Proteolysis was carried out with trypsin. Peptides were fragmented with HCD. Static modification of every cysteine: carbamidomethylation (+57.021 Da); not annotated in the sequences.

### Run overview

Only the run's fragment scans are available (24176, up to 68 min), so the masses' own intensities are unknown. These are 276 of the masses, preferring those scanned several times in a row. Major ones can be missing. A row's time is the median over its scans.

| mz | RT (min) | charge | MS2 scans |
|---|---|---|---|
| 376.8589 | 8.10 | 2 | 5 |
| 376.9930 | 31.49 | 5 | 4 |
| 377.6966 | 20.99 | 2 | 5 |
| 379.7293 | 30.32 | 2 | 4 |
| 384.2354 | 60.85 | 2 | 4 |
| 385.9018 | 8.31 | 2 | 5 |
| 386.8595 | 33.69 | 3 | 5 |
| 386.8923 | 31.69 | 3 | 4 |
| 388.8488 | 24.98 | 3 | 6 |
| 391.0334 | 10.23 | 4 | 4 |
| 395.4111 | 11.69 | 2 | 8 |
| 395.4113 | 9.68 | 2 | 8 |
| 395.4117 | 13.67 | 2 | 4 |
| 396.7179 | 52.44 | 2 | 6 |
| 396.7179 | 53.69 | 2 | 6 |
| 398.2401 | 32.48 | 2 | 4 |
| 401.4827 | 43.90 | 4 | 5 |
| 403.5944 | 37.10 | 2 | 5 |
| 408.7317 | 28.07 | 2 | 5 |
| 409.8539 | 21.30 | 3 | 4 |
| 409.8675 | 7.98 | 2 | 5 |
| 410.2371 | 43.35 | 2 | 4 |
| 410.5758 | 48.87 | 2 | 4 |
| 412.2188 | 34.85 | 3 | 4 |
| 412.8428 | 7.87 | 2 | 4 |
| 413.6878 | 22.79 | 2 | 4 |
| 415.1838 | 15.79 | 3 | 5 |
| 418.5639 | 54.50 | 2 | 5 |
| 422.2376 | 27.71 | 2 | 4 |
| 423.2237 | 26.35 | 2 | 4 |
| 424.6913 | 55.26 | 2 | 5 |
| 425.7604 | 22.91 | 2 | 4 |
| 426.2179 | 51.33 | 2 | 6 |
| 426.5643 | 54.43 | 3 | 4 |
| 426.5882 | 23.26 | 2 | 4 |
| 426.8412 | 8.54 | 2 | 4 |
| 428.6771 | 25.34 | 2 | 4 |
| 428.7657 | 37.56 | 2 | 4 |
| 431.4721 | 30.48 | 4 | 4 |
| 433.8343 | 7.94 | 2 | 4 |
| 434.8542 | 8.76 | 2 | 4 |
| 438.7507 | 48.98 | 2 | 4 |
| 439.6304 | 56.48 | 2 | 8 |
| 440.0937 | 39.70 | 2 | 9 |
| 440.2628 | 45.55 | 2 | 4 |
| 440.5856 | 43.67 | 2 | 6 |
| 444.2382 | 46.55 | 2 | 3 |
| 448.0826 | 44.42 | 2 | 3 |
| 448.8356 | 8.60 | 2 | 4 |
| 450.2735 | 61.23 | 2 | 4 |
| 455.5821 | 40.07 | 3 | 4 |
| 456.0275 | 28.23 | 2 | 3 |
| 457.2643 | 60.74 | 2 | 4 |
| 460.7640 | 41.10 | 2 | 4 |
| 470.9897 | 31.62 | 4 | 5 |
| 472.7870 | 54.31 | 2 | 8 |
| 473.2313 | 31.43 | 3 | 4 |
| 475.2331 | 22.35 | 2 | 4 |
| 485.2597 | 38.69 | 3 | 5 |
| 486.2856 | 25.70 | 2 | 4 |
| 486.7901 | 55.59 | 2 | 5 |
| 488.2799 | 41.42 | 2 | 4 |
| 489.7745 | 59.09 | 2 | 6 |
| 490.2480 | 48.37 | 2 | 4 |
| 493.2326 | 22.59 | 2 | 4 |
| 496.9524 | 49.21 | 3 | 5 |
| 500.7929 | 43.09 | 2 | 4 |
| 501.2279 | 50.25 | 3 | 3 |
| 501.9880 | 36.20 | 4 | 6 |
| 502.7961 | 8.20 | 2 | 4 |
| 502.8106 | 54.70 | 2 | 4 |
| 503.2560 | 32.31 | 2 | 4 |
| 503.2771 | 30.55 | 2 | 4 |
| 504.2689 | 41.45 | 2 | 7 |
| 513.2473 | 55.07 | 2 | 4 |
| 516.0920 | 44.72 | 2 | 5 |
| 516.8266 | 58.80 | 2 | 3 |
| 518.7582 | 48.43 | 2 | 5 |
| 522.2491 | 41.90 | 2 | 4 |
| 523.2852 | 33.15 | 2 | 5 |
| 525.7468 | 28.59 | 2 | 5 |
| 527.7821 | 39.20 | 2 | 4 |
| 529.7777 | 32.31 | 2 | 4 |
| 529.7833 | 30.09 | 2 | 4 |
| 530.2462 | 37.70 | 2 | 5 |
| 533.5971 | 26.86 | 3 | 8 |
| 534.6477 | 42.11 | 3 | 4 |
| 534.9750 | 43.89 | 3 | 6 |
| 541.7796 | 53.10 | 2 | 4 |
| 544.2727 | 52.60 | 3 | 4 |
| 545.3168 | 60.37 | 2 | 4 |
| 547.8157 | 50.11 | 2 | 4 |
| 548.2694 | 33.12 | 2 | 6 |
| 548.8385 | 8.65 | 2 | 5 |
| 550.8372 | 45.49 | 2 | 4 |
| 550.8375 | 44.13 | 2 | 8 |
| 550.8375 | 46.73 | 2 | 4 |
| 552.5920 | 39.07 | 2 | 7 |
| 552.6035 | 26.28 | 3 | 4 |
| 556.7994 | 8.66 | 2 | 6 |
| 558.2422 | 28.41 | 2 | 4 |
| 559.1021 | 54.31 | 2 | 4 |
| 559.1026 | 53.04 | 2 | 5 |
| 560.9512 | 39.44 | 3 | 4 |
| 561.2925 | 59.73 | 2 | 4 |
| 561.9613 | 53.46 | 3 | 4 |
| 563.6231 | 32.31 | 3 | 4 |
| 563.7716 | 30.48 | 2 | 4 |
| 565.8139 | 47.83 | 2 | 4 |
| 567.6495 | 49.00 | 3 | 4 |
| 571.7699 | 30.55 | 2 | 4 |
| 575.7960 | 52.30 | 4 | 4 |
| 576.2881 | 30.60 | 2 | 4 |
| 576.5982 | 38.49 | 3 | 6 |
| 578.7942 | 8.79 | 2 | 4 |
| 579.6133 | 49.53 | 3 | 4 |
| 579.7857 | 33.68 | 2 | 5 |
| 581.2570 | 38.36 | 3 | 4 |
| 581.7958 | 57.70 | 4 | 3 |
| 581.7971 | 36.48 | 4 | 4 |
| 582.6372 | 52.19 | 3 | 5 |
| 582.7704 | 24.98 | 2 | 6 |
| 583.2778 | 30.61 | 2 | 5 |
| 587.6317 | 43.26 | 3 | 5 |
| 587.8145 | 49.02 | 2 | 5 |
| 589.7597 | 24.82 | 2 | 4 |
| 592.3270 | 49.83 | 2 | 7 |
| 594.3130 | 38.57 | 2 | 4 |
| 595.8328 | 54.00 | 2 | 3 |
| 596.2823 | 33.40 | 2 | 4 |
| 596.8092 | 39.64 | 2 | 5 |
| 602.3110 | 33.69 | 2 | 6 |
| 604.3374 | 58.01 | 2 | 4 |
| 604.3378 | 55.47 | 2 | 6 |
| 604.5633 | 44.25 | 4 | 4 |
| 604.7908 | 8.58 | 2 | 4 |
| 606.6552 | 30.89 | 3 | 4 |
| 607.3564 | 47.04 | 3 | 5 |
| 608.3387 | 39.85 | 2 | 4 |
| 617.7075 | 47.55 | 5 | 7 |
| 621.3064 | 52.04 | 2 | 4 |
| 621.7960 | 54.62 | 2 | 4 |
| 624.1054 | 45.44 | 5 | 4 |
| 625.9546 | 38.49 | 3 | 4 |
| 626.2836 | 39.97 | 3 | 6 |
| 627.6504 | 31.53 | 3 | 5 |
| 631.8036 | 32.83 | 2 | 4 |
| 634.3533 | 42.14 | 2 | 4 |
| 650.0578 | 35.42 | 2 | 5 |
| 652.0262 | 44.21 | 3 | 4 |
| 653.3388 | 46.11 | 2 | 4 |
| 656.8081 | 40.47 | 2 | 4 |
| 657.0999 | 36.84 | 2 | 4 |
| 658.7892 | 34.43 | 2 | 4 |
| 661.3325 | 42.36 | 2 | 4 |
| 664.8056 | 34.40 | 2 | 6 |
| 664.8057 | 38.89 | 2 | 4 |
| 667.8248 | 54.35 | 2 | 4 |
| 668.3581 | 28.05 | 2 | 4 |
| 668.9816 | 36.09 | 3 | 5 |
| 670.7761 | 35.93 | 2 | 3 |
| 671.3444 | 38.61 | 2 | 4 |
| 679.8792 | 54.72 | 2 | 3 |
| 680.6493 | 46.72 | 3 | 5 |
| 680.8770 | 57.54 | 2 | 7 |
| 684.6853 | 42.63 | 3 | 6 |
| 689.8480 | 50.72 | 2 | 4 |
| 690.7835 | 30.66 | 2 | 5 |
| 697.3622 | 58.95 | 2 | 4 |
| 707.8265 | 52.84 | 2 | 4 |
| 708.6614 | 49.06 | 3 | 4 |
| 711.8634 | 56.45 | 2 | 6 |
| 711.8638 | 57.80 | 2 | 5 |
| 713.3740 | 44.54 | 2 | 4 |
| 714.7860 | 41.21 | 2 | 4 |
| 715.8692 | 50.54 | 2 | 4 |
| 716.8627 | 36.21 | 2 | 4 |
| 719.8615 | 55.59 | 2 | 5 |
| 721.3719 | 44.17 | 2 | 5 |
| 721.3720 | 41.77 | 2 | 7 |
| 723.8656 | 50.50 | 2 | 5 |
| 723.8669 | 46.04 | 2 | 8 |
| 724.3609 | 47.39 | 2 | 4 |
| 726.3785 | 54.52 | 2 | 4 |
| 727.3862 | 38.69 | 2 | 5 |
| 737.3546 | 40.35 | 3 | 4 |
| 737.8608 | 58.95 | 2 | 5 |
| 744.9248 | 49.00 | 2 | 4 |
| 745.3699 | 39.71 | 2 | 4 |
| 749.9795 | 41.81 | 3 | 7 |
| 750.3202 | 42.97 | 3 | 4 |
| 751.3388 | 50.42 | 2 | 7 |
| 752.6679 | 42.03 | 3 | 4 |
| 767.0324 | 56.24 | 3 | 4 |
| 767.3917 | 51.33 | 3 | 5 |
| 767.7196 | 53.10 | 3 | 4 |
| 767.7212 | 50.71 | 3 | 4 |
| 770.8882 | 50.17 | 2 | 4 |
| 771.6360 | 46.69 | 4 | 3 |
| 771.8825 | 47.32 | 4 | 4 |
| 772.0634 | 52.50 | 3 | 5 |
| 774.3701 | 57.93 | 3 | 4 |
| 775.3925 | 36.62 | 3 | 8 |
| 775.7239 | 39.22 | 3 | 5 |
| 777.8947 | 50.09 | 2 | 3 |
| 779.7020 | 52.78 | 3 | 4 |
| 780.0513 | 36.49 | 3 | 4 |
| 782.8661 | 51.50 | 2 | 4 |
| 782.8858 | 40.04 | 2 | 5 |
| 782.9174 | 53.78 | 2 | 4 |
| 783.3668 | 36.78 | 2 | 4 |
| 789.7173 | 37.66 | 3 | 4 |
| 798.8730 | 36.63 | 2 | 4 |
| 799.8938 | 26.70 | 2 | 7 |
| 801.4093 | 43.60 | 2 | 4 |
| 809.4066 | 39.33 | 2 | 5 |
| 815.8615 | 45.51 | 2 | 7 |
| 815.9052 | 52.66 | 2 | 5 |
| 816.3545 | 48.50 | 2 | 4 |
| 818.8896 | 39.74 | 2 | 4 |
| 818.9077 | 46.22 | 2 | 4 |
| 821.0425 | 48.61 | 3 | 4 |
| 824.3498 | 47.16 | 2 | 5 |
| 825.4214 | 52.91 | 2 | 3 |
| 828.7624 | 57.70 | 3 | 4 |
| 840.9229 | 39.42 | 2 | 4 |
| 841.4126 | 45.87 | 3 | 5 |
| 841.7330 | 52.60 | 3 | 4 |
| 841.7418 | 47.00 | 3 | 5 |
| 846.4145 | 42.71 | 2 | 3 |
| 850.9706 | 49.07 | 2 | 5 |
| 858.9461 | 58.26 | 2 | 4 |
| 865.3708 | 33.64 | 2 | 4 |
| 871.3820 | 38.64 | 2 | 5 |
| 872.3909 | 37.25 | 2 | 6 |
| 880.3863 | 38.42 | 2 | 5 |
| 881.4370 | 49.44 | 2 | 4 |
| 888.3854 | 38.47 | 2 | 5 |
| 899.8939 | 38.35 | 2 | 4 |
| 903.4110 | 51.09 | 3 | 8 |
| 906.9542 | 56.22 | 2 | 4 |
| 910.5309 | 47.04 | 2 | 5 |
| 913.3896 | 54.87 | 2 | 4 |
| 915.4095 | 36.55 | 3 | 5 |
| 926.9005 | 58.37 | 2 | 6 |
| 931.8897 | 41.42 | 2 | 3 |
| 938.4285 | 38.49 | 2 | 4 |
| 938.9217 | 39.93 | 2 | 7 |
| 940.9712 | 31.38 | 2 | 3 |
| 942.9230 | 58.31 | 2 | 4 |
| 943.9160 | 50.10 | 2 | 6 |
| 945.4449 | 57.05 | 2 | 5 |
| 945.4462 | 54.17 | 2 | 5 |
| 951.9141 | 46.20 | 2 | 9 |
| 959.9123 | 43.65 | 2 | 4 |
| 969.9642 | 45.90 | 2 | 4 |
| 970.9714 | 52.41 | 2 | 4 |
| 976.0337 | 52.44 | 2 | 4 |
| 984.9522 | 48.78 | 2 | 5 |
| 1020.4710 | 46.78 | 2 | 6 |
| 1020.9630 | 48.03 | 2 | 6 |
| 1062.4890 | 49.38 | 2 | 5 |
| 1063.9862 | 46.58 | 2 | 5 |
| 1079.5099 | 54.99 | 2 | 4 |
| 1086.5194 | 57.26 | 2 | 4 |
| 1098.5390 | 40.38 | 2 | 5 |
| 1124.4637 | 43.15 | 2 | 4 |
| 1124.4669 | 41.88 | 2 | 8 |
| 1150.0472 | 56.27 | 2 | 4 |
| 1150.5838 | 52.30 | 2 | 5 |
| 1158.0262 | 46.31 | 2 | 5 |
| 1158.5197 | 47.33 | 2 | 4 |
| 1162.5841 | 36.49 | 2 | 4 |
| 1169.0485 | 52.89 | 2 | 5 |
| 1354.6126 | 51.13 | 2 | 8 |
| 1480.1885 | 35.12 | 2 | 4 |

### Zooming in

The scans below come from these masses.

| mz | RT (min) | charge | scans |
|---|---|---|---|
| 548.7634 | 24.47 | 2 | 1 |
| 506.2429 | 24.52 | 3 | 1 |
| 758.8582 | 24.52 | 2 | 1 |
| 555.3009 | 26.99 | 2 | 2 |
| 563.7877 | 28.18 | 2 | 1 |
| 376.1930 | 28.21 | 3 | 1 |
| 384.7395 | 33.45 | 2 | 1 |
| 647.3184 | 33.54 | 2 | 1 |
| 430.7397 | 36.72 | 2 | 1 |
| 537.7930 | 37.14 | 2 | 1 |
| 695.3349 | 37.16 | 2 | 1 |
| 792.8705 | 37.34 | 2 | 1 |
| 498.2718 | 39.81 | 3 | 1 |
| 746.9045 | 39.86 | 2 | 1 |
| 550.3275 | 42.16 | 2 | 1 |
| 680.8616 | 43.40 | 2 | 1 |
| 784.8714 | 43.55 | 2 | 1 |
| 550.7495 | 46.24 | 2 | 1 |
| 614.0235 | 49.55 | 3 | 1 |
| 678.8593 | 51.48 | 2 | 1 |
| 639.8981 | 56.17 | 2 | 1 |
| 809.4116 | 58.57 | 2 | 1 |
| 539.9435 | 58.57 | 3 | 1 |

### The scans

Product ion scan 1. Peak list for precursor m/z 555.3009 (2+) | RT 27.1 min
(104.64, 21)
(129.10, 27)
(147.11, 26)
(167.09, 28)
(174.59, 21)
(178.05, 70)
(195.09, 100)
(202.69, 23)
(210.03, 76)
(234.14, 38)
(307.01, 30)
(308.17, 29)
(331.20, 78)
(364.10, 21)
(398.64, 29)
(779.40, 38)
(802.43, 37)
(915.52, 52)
Marked peaks: y1 +K 147.11 | y2 +S 234.14 | y3 +P 331.20 | y7 802.43 | y8 +L 915.52 | b2 +GH 195.09 | b3 +L 308.17 | b7 779.40 | y1-H2O 129.10 | a2 167.09
Putative IDs:
* GHLDKLDPSK	0.99

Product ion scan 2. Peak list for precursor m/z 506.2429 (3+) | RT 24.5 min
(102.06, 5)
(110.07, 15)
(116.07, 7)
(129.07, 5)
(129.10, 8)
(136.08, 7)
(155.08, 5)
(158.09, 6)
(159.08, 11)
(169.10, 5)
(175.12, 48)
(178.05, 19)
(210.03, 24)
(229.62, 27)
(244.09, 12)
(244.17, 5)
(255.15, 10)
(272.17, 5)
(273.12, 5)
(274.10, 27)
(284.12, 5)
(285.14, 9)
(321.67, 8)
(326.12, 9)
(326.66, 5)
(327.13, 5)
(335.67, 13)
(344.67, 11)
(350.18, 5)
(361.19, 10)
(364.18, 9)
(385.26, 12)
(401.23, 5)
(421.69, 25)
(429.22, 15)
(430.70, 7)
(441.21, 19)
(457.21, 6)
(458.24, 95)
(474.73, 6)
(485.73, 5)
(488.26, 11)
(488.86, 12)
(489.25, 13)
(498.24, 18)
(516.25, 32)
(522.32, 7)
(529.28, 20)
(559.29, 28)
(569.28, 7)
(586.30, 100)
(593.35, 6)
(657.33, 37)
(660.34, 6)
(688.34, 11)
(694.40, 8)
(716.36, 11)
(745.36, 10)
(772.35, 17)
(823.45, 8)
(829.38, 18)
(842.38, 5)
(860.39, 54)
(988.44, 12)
Marked peaks: y1 +R 175.12 | y3 +AD 361.19 | y4 +P 458.24 | y4++ 229.62 | y5 +A 529.28 | y6 +G 586.30 | y7 +A 657.33 | y8 +D 772.35 | y9 +G 829.38 | b5 429.22 | b6 +S 516.25 | b8 +AT 688.34 | b8++ 344.67 | b9 +G 745.36 | b10 +D 860.39 | b10++ 430.70 | b12 +AG 988.44 | y1-NH3 158.09 | y2-NH3 273.12 | y4-NH3 441.21 | b6-H2O 498.24 | b7-H2O 569.28 | b7-H2O++ 285.14 | b8-H2O++ 335.67 | b9-H2O++ 364.18 | b10-H2O 842.38 | b10-H2O++ 421.69 | b11-H2O++ 457.21 | b12-H2O++ 485.73 | a5 401.23 | a6 488.26 | a8 660.34 | AG internal 129.07 | SA internal 159.08 | AP internal 169.10 | GDA internal 244.09 | TGD internal 274.10 | PAD internal 284.12
Putative IDs:
* RGGSASATGDAGAPADR	0.99

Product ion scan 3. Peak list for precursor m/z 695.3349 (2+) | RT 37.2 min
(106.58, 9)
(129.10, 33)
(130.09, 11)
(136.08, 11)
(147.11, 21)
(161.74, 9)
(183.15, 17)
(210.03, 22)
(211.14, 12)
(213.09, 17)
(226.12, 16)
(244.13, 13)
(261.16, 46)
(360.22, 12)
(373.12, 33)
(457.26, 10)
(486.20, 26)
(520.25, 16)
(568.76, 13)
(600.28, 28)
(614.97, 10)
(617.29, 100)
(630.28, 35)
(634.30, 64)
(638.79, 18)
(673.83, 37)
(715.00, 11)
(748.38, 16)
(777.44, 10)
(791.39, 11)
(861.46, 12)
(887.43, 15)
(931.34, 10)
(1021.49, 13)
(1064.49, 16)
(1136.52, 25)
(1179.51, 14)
Marked peaks: y1 +K 147.11 | y2 +N 261.16 | y3 +V 360.22 | y4 +C 520.25 | y5 +N 634.30 | y8 +CLR(cit) 1064.49 | y10++ +PD 638.79 | b2 +IP 211.14 | b4 +DC 486.20 | y1-H2O 129.10 | y1-NH3 130.09 | y2-NH3 244.13 | y7-NH3 887.43 | y10-NH3++ 630.28 | a2 183.15 | PD internal 213.09 | PDC internal 373.12
Putative IDs:
* IPDCLR(cit)NCVNK	0.90

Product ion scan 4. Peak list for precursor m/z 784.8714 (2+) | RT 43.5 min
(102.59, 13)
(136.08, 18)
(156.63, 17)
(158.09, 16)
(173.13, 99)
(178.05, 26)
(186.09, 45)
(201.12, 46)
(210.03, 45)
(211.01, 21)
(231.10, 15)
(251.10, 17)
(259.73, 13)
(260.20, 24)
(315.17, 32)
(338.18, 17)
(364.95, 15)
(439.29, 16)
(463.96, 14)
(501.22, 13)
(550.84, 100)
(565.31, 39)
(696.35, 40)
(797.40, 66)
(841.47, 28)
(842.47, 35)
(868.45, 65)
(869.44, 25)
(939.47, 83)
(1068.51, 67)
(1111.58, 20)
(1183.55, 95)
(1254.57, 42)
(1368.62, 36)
Marked peaks: y2 +YR 338.18 | y5 +GAV 565.31 | y6 +M 696.35 | y7 +T 797.40 | y8 +A 868.45 | y9 +A 939.47 | y10 +E 1068.51 | y11 +D 1183.55 | y12 +A 1254.57 | y13 +N 1368.62 | b2 +SI 201.12 | b3 +N 315.17 | b5 +AD 501.22 | y1-NH3 158.09 | a2 173.13 | NA internal 186.09 | imm. Y 136.08
Putative IDs:
* SINADEAATMGAVYR	0.99

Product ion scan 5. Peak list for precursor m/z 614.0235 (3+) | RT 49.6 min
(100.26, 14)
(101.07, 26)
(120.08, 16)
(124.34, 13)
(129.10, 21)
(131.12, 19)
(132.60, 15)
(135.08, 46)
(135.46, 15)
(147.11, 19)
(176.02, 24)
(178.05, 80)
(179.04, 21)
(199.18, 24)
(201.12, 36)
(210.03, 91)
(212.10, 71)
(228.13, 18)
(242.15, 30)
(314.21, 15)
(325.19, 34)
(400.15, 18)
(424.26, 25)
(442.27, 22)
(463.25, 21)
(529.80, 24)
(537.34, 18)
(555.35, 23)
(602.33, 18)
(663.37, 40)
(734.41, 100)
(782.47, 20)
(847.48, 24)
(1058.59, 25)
Marked peaks: y1 +K 147.11 | y4 +QTS 463.25 | y6 +TV 663.37 | y7 +A 734.41 | y8 +I 847.48 | y10 +PN 1058.59 | y10++ 529.80 | b2 +IQ 242.15 | b4 +TV 442.27 | b5 +L 555.35 | b7 +IN 782.47 | y1-H2O 129.10 | b3-H2O 325.19 | b4-H2O 424.26 | b5-H2O 537.34 | TV internal 201.12 | NP internal 212.10 | IN internal 228.13 | TVL internal 314.21 | imm. Q 101.07
Putative IDs:
* IQTVLINPNIATVQTSK	0.99

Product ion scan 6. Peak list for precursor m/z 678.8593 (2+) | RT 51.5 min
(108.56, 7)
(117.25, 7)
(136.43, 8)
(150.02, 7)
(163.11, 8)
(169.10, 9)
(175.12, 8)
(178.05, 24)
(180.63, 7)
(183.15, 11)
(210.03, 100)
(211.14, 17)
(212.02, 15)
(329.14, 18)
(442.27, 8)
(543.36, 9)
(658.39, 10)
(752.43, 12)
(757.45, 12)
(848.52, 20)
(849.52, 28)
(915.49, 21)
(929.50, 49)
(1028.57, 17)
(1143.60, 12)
Marked peaks: y1 +R 175.12 | y5 543.36 | y6 +D 658.39 | y7 +V 757.45 | y9 +GD 929.50 | y10 +V 1028.57 | y11 +D 1143.60 | b4 329.14
Putative IDs:
* GGVDVGDVDALALR	0.85
* GGVDVGDVDALAIR	0.15

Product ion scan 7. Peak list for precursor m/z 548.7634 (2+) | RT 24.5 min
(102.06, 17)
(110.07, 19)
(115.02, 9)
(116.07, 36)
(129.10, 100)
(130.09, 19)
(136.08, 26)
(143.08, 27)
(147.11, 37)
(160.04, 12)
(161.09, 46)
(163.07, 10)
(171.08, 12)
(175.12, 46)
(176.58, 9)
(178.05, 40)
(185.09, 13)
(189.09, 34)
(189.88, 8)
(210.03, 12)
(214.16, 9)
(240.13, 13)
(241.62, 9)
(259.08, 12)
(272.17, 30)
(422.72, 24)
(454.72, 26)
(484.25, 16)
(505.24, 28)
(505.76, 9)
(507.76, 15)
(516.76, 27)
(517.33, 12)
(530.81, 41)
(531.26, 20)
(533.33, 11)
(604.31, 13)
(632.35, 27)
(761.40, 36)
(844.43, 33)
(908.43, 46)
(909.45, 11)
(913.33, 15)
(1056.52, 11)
Marked peaks: y1 +K 147.11 | y4 +EKL 517.33 | y5 +D 632.35 | y6 +E 761.40 | y7 +M(ox) 908.43 | y7++ 454.72 | y8++ +T 505.24 | b2 +ST 189.09 | y1-H2O 129.10 | y1-NH3 130.09 | y7-CH4SO 844.43 | y7-CH4SO++ 422.72 | b2-H2O 171.08 | a2 161.09 | parent-CH4SO++ 516.76 | imm. E 102.06
Putative IDs:
* STM(ox)EDEKLK	0.99

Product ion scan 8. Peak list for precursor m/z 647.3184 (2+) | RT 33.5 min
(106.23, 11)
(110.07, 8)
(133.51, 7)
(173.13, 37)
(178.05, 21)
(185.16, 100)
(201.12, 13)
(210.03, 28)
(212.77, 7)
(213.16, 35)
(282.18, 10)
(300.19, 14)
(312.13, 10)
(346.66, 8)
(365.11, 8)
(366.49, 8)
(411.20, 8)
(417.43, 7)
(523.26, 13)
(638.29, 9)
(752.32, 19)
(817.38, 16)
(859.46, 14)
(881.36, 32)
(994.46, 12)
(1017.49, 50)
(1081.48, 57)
Marked peaks: y4 523.26 | y5 +D 638.29 | y6 +N 752.32 | y7 +E 881.36 | y8 +I 994.46 | y9 +S 1081.48 | b2 +LV 213.16 | b3 +S 300.19 | y9-CH4SO 1017.49 | b3-H2O 282.18 | a2 185.16 | SI-CO internal 173.13 | SI internal 201.12
Putative IDs:
* LVSIENDM(ox)QTK	0.99

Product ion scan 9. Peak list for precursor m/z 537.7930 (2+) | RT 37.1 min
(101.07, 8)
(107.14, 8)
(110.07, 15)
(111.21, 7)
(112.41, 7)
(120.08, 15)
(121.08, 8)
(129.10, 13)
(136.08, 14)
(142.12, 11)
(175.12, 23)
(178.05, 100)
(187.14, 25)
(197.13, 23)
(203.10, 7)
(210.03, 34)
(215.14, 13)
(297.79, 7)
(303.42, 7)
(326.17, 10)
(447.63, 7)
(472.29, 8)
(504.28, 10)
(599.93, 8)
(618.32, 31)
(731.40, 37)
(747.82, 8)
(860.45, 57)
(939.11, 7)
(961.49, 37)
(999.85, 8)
Marked peaks: y1 +R 175.12 | y4 +TID 504.28 | y5 +N 618.32 | y6 +L 731.40 | y7 +E 860.45 | y8 +T 961.49 | b2 +IT 215.14 | b2-H2O 197.13 | b3-H2O 326.17 | a2 187.14
Putative IDs:
* ITELNTIDR	0.99

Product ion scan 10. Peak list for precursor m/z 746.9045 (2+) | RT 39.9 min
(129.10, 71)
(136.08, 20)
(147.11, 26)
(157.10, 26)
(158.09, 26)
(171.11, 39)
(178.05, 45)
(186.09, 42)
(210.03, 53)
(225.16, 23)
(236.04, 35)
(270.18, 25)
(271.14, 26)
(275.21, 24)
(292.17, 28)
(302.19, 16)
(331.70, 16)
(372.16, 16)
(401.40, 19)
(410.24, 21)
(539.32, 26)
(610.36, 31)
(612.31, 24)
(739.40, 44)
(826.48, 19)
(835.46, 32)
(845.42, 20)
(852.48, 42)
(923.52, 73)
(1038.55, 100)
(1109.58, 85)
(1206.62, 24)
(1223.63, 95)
Marked peaks: y1 +K 147.11 | y2 +K 275.21 | y4 +TY 539.32 | y5 +A 610.36 | y6 +E 739.40 | y7 +I 852.48 | y8 +A 923.52 | y9 +D 1038.55 | y10 +A 1109.58 | y11 +N 1223.63 | y11++ 612.31 | b2 +LG 171.11 | b3 +V 270.18 | y1-H2O 129.10 | y7-NH3 835.46 | GV internal 157.10 | NA-CO internal 158.09 | NA internal 186.09 | GVN internal 271.14 | YK internal 292.17 | imm. Y 136.08
Putative IDs:
* LGVNADAIEATYKK	0.99

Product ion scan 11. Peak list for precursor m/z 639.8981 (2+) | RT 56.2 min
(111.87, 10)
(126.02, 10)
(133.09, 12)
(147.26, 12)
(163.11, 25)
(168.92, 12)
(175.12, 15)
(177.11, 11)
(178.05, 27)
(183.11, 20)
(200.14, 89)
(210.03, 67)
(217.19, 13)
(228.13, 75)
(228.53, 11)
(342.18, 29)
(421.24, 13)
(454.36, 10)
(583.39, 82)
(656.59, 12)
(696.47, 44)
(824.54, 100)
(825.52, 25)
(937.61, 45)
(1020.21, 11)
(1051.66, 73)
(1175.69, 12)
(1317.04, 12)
Marked peaks: y1 +R 175.12 | y5 583.39 | y6 +L 696.47 | y7 +Q 824.54 | y8 +I 937.61 | y9 +N 1051.66 | b2 +NL 228.13 | b3 +N 342.18 | a2 200.14
Putative IDs:
* NLNIQLPVIVR	0.80
* NLNIQIPVIVR	0.20

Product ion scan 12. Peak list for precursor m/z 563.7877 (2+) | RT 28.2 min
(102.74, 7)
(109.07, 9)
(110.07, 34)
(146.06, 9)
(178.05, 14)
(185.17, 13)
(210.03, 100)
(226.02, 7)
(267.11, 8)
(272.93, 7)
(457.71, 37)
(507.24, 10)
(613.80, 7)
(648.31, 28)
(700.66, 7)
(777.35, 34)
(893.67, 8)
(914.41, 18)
Marked peaks: y5 648.31 | y6 +E 777.35 | y7 +H 914.41 | y7++ 457.71 | y8++ +V 507.24 | a2 185.17 | HE internal 267.11 | imm. H 110.07
Putative IDs:
* IVHEACIER	0.99

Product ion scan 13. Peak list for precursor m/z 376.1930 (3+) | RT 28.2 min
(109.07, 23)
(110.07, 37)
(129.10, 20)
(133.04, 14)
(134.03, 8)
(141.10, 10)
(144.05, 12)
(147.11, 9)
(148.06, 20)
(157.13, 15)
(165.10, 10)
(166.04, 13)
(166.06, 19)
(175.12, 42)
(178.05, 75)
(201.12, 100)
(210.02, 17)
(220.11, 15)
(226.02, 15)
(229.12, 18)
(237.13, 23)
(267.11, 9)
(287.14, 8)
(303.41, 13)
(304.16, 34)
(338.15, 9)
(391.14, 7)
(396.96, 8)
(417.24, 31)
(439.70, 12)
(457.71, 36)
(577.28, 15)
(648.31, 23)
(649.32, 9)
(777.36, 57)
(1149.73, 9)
Same neutral mass as scan 12, at another charge and at about the same time. The peaks in common include scan 12's y5, y6 and y7++.
Marked peaks: y1 +R 175.12 | y2 +E 304.16 | y3 +I 417.24 | y4 +C 577.28 | y5 +A 648.31 | y6 +E 777.36 | y7++ +H 457.71 | y2-NH3 287.14 | HEA internal 338.15 | imm. H 110.07 | imm. C(cam) 133.04
Putative IDs:
* IVHEACIER	0.99

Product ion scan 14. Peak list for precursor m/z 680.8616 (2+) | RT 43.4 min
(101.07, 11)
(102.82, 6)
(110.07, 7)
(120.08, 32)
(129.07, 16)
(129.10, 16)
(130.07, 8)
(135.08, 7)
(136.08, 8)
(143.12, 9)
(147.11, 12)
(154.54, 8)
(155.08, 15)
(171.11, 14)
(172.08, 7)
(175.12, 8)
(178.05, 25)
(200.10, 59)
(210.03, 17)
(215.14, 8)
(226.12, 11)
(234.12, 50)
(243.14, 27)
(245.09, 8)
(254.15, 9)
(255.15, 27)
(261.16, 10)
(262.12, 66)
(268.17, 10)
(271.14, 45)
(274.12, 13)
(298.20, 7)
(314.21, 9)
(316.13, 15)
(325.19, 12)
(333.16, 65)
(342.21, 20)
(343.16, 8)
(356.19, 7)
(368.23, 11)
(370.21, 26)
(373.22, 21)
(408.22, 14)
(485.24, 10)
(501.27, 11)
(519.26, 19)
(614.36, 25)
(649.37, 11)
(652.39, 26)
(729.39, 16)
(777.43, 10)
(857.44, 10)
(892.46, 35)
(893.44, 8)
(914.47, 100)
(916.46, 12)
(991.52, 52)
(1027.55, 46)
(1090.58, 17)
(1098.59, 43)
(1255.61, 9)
Marked peaks: y1 +K 147.11 | y2 +N 261.16 | y3 +F 408.22 | y5 +IQ 649.37 | y6 +Q 777.43 | y7 +D 892.46 | y8 +V 991.52 | y9 +V 1090.58 | b2 +AG 129.07 | b3 +A 200.10 | b4 +A 271.14 | b5 +V 370.21 | y1-H2O 129.10 | y2-H2O 243.14 | y4-NH3 519.26 | a2 101.07 | a5 342.21 | VDQ internal 343.16 | DQIQ internal 485.24 | imm. F 120.08
Putative IDs:
* AGAAVVDQIQFNK	0.99
Likely also present: NFAIGQDIQPTR, charge 2, m/z 680.35; its peaks: y1 175.12 | b2 262.12 | b3 333.16 | y3 373.22 | y5 614.36 | y6 729.39 | y8 914.47 | y9 1027.55 | y10 1098.59

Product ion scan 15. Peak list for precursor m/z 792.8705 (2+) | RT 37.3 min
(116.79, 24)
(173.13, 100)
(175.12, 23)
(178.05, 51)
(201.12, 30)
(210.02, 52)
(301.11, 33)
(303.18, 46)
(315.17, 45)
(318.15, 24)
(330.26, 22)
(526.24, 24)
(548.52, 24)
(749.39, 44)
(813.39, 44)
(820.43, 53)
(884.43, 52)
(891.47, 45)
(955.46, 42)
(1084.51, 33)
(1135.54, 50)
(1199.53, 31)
Against scan 4, the neutral mass is about 16.00 Da heavier. Recurring here: scan 4's b2 and b3. Shifted by that mass: that scan's y7 to 813.39, y8 to 884.43, y9 to 955.46, y10 to 1084.51, y11 to 1199.53.
Marked peaks: y1 +R 175.12 | y7 813.39 | y8 +A 884.43 | y9 +A 955.46 | y10 +E 1084.51 | y11 +D 1199.53 | b2 +SI 201.12 | b3 +N 315.17 | y7-CH4SO 749.39 | y8-CH4SO 820.43 | y9-CH4SO 891.47 | y11-CH4SO 1135.54 | a2 173.13 | NAD internal 301.11
Putative IDs:
* SINADEAATM(ox)GAVYR	0.99

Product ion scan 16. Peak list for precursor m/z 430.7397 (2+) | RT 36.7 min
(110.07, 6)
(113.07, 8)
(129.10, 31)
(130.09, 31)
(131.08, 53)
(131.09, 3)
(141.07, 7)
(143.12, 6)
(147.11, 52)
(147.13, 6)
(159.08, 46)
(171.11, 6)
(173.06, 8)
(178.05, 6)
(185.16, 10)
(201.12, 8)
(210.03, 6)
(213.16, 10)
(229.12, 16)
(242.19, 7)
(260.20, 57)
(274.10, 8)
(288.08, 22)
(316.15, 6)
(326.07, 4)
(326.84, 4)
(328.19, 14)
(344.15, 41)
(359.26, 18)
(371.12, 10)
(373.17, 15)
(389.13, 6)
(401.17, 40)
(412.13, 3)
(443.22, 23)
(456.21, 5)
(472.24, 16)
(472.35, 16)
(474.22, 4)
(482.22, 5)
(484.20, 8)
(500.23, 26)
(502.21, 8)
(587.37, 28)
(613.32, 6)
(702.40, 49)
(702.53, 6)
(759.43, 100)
Marked peaks: y1 +K 147.11 | y2 +I 260.20 | y3 +V 359.26 | y4 +L 472.35 | y5 +D 587.37 | y6 +D 702.40 | y7 +G 759.43 | b2 +TG 159.08 | b3 +D 274.10 | b4 +D 389.13 | b5 +L 502.21 | y1-H2O 129.10 | y1-NH3 130.09 | y2-H2O 242.19 | b2-H2O 141.07 | b4-H2O 371.12 | b5-H2O 484.20 | a2 131.08 | a5 474.22 | GD internal 173.06 | LV-CO internal 185.16 | DL-CO internal 201.12 | LV internal 213.16 | DL internal 229.12 | GDD internal 288.08 | DLV internal 328.19 | DDL internal 344.15 | GDDL internal 401.17 | DDLV internal 443.22
Putative IDs:
* TGDDLVIK	0.99

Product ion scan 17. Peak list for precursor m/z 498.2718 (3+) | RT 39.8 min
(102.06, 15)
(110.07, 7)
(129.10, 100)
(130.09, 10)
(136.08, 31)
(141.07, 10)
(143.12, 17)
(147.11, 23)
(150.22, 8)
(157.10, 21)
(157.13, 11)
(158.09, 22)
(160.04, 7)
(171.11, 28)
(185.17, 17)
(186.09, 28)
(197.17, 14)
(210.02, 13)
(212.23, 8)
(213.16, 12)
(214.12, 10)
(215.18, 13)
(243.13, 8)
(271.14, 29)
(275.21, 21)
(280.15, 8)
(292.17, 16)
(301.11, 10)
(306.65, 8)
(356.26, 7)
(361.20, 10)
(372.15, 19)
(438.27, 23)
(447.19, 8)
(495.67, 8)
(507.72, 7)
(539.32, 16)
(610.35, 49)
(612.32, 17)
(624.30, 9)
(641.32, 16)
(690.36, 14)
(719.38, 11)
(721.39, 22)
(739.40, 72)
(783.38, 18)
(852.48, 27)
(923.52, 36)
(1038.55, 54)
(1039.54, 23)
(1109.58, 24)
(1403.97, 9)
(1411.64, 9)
Same neutral mass as scan 10, in a different charge state and at about the same time. The peaks in common include that scan's y4, y5, y6, y7, y8, y9, y10 and y11++.
Marked peaks: y1 +K 147.11 | y2 +K 275.21 | y3 +Y 438.27 | y4 +T 539.32 | y5 +A 610.35 | y6 +E 739.40 | y7 +I 852.48 | y8 +A 923.52 | y9 +D 1038.55 | y10 +A 1109.58 | y11++ +N 612.32 | y13++ +GV 690.36 | b2 +LG 171.11 | b7 641.32 | y1-H2O 129.10 | y1-NH3 130.09 | y6-H2O 721.39 | y6-H2O++ 361.20 | b7-NH3 624.30 | a2 143.12 | GV internal 157.10 | NA-CO internal 158.09 | NA internal 186.09 | VN internal 214.12 | IE internal 243.13 | GVN internal 271.14 | YK internal 292.17 | NAD internal 301.11 | NADA internal 372.15 | imm. E 102.06 | imm. Y 136.08
Putative IDs:
* LGVNADAIEATYKK	0.99

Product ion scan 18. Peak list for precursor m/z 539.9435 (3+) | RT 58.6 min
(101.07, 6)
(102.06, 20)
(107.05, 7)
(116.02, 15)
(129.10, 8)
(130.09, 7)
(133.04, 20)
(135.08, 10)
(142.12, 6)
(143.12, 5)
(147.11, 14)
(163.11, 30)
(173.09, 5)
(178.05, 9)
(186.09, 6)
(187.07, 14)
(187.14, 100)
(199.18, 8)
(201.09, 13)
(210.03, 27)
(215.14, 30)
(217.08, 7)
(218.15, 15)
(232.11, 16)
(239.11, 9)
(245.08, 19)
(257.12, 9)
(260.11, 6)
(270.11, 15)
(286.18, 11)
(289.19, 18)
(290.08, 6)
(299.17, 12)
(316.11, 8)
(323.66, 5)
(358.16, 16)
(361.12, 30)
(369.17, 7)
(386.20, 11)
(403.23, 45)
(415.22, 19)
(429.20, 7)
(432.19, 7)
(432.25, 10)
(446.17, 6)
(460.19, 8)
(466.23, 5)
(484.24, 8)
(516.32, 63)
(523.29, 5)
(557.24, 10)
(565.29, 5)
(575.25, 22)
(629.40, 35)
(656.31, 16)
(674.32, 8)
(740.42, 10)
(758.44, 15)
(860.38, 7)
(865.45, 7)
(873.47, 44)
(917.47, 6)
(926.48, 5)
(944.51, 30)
Marked peaks: y1 +K 147.11 | y2 +A 218.15 | y3 +A 289.19 | y4 +N 403.23 | y5 +I 516.32 | y6 +L 629.40 | y7 +E 758.44 | y8 +D 873.47 | y9 +A 944.51 | b2 +TI 215.14 | b3 +A 286.18 | b4 +E 415.22 | b5 +C 575.25 | b6 +V 674.32 | b8 +AD 860.38 | y1-H2O 129.10 | y1-NH3 130.09 | y4-NH3 386.20 | y7-H2O 740.42 | y9-H2O 926.48 | b5-H2O 557.24 | b6-H2O 656.31 | a2 187.14 | AE-CO internal 173.09 | NA internal 186.09 | AD internal 187.07 | AE internal 201.09 | DE-CO internal 217.08 | CV-CO internal 232.11 | DE internal 245.08 | NAA internal 257.12 | CV internal 260.11 | EC internal 290.08 | INA internal 299.17 | ADE internal 316.11 | DEL internal 358.16 | AEC internal 361.12 | ADEL internal 429.20 | CVAD internal 446.17 | AECV internal 460.19 | imm. E 102.06 | imm. C(cam) 133.04
Putative IDs:
* TIAECVADELINAAK	0.99

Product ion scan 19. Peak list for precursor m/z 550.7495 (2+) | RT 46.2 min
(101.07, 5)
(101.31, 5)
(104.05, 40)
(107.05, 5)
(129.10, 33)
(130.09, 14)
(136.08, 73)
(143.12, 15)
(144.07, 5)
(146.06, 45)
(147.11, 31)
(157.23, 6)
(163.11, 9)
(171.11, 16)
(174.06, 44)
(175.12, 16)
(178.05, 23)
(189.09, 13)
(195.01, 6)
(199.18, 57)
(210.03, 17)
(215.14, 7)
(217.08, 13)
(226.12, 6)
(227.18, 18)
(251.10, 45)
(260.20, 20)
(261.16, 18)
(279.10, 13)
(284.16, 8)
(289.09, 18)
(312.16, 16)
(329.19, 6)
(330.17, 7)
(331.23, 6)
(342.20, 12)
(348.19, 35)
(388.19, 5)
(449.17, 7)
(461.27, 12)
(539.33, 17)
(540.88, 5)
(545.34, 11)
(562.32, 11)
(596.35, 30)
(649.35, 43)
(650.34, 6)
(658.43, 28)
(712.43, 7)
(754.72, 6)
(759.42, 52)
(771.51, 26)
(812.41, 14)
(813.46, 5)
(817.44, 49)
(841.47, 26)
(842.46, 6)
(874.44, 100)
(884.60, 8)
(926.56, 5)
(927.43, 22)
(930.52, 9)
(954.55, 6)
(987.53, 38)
Marked peaks: y1 +K 147.11 | y2 +N 261.16 | y3 +S 348.19 | y4 +I 461.27 | y5 +T 562.32 | y6 +S 649.35 | y7 +Y 812.41 | y8 +D 927.43 | b1 +(ac)-M 174.06 | b2 +D 289.09 | y1-H2O 129.10 | y1-NH3 130.09 | a1 146.06 | imm. M 104.05 | imm. Y 136.08
Putative IDs:
* (ac)-MDYSTISNK	0.99

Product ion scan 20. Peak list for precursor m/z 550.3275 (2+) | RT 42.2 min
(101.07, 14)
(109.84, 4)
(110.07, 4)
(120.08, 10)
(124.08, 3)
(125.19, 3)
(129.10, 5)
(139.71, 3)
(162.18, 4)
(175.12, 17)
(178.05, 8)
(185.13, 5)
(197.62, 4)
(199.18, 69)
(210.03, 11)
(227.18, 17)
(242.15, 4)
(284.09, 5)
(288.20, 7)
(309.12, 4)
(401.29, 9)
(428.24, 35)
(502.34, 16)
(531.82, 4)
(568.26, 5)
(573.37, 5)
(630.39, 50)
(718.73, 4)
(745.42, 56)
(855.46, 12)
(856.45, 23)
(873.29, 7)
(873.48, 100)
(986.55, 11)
Marked peaks: y1 +R 175.12 | y2 +L 288.20 | y3 +L 401.29 | y4 +T 502.34 | y5 +A 573.37 | y6 +G 630.39 | y7 +D 745.42 | y8 +Q 873.48 | b2 +II 227.18 | y8-H2O 855.46 | y8-NH3 856.45 | y8-H2O++ 428.24 | a2 199.18 | IQ internal 242.15 | imm. Q 101.07
Putative IDs:
* IIQDGATLLR	0.99

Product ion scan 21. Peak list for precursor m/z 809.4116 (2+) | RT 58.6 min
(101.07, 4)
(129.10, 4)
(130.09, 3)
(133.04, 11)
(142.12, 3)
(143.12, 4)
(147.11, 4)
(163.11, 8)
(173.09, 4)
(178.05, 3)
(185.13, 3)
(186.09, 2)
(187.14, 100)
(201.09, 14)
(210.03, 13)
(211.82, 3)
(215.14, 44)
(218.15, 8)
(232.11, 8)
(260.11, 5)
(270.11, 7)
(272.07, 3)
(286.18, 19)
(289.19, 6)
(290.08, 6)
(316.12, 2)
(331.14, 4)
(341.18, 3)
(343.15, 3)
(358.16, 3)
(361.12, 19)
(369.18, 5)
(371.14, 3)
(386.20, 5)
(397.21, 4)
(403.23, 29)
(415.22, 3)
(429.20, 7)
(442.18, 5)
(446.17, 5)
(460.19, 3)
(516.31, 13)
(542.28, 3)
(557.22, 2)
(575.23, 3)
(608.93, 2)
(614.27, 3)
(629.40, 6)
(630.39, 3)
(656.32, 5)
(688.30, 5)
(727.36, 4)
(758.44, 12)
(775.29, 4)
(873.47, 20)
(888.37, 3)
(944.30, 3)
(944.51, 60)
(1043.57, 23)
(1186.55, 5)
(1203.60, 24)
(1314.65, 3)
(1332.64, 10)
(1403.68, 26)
Same neutral mass as scan 18, in a different charge state and at about the same time. The peaks in common include scan 18's y2, y3, y4, y5, y6, y7, y8 and y9.
Marked peaks: y1 +K 147.11 | y2 +A 218.15 | y3 +A 289.19 | y4 +N 403.23 | y5 +I 516.31 | y6 +L 629.40 | y7 +E 758.44 | y8 +D 873.47 | y9 +A 944.51 | y10 +V 1043.57 | y11 +C 1203.60 | y12 +E 1332.64 | y13 +A 1403.68 | b2 +TI 215.14 | b3 +A 286.18 | b4 +E 415.22 | y1-H2O 129.10 | y1-NH3 130.09 | y4-NH3 386.20 | b4-H2O 397.21 | a2 187.14 | AE-CO internal 173.09 | IA internal 185.13 | NA internal 186.09 | AE internal 201.09 | CV-CO internal 232.11 | CV internal 260.11 | EC-H2O internal 272.07 | EC internal 290.08 | ADE internal 316.12 | CVA internal 331.14 | DEL internal 358.16 | AEC internal 361.12 | ADEL internal 429.20 | CVAD internal 446.17 | imm. C(cam) 133.04
Putative IDs:
* TIAECVADELINAAK	0.99

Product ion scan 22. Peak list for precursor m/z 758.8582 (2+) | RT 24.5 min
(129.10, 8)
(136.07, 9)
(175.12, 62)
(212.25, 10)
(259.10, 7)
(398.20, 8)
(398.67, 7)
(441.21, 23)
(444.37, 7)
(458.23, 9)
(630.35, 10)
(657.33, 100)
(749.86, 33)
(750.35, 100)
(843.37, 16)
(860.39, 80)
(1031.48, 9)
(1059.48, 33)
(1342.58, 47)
The same neutral mass as scan 2, at another charge and at about the same time. Shared peaks include scan 2's b10, y1, y4 and y7.
Marked peaks: y1 +R 175.12 | y4 +PAD 458.23 | y7 +AGA 657.33 | b10 860.39 | b13 +AGA 1059.48 | b16 +PAD 1342.58 | y4-NH3 441.21 | b10-NH3 843.37 | parent-H2O++ 749.86 | parent-NH3++ 750.35
Putative IDs:
* RGGSASATGDAGAPADR	0.60
* something unlisted	0.40

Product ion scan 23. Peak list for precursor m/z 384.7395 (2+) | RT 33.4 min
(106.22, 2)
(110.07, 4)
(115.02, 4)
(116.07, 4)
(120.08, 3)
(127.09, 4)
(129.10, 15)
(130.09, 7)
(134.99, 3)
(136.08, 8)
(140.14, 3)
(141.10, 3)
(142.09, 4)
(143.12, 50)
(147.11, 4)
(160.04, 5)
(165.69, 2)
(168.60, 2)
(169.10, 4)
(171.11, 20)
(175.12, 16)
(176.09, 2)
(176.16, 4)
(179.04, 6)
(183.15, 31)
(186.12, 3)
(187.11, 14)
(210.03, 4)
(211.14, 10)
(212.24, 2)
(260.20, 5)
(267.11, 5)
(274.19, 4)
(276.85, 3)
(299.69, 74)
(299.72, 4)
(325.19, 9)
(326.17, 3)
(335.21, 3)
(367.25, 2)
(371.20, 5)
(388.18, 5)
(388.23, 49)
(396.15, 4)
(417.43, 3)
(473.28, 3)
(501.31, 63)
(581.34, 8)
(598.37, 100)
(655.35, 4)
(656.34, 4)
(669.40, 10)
Marked peaks: y1 +R 175.12 | y2 +V 274.19 | y3 +N 388.23 | y4 +L 501.31 | y5 +P 598.37 | y5++ 299.69 | y6 +A 669.40 | y6++ 335.21 | b2 +VA 171.11 | y3-NH3 371.20 | y5-NH3 581.34 | a2 143.12 | AP-CO internal 141.10 | AP internal 169.10 | PL-CO internal 183.15 | PL internal 211.14 | PLN internal 325.19
Putative IDs:
* VAPLNVR	0.99

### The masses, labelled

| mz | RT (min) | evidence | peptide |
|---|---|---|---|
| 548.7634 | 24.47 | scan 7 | STM(ox)EDEKLK |
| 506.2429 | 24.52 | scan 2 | RGGSASATGDAGAPADR |
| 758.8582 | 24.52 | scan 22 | RGGSASATGDAGAPADR (uncertain) |
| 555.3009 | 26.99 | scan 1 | GHLDKLDPSK |
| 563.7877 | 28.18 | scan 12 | IVHEACIER |
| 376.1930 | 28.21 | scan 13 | IVHEACIER |
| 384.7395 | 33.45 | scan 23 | VAPLNVR |
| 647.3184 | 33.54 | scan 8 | LVSIENDM(ox)QTK |
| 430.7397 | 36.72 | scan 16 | TGDDLVIK |
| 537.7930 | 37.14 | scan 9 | ITELNTIDR |
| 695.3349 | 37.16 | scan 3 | IPDCLR(cit)NCVNK |
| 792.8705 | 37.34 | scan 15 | SINADEAATM(ox)GAVYR |
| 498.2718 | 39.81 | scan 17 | LGVNADAIEATYKK |
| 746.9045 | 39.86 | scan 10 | LGVNADAIEATYKK |
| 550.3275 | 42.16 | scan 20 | IIQDGATLLR |
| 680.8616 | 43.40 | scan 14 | AGAAVVDQIQFNK |
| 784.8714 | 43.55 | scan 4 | SINADEAATMGAVYR |
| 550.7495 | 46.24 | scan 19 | (ac)-MDYSTISNK |
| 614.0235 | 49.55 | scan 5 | IQTVLINPNIATVQTSK |
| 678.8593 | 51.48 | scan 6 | GGVDVGDVDALALR |
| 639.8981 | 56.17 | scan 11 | NLNIQLPVIVR (I or L uncertain) |
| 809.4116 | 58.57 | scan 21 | TIAECVADELINAAK |
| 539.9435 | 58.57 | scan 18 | TIAECVADELINAAK |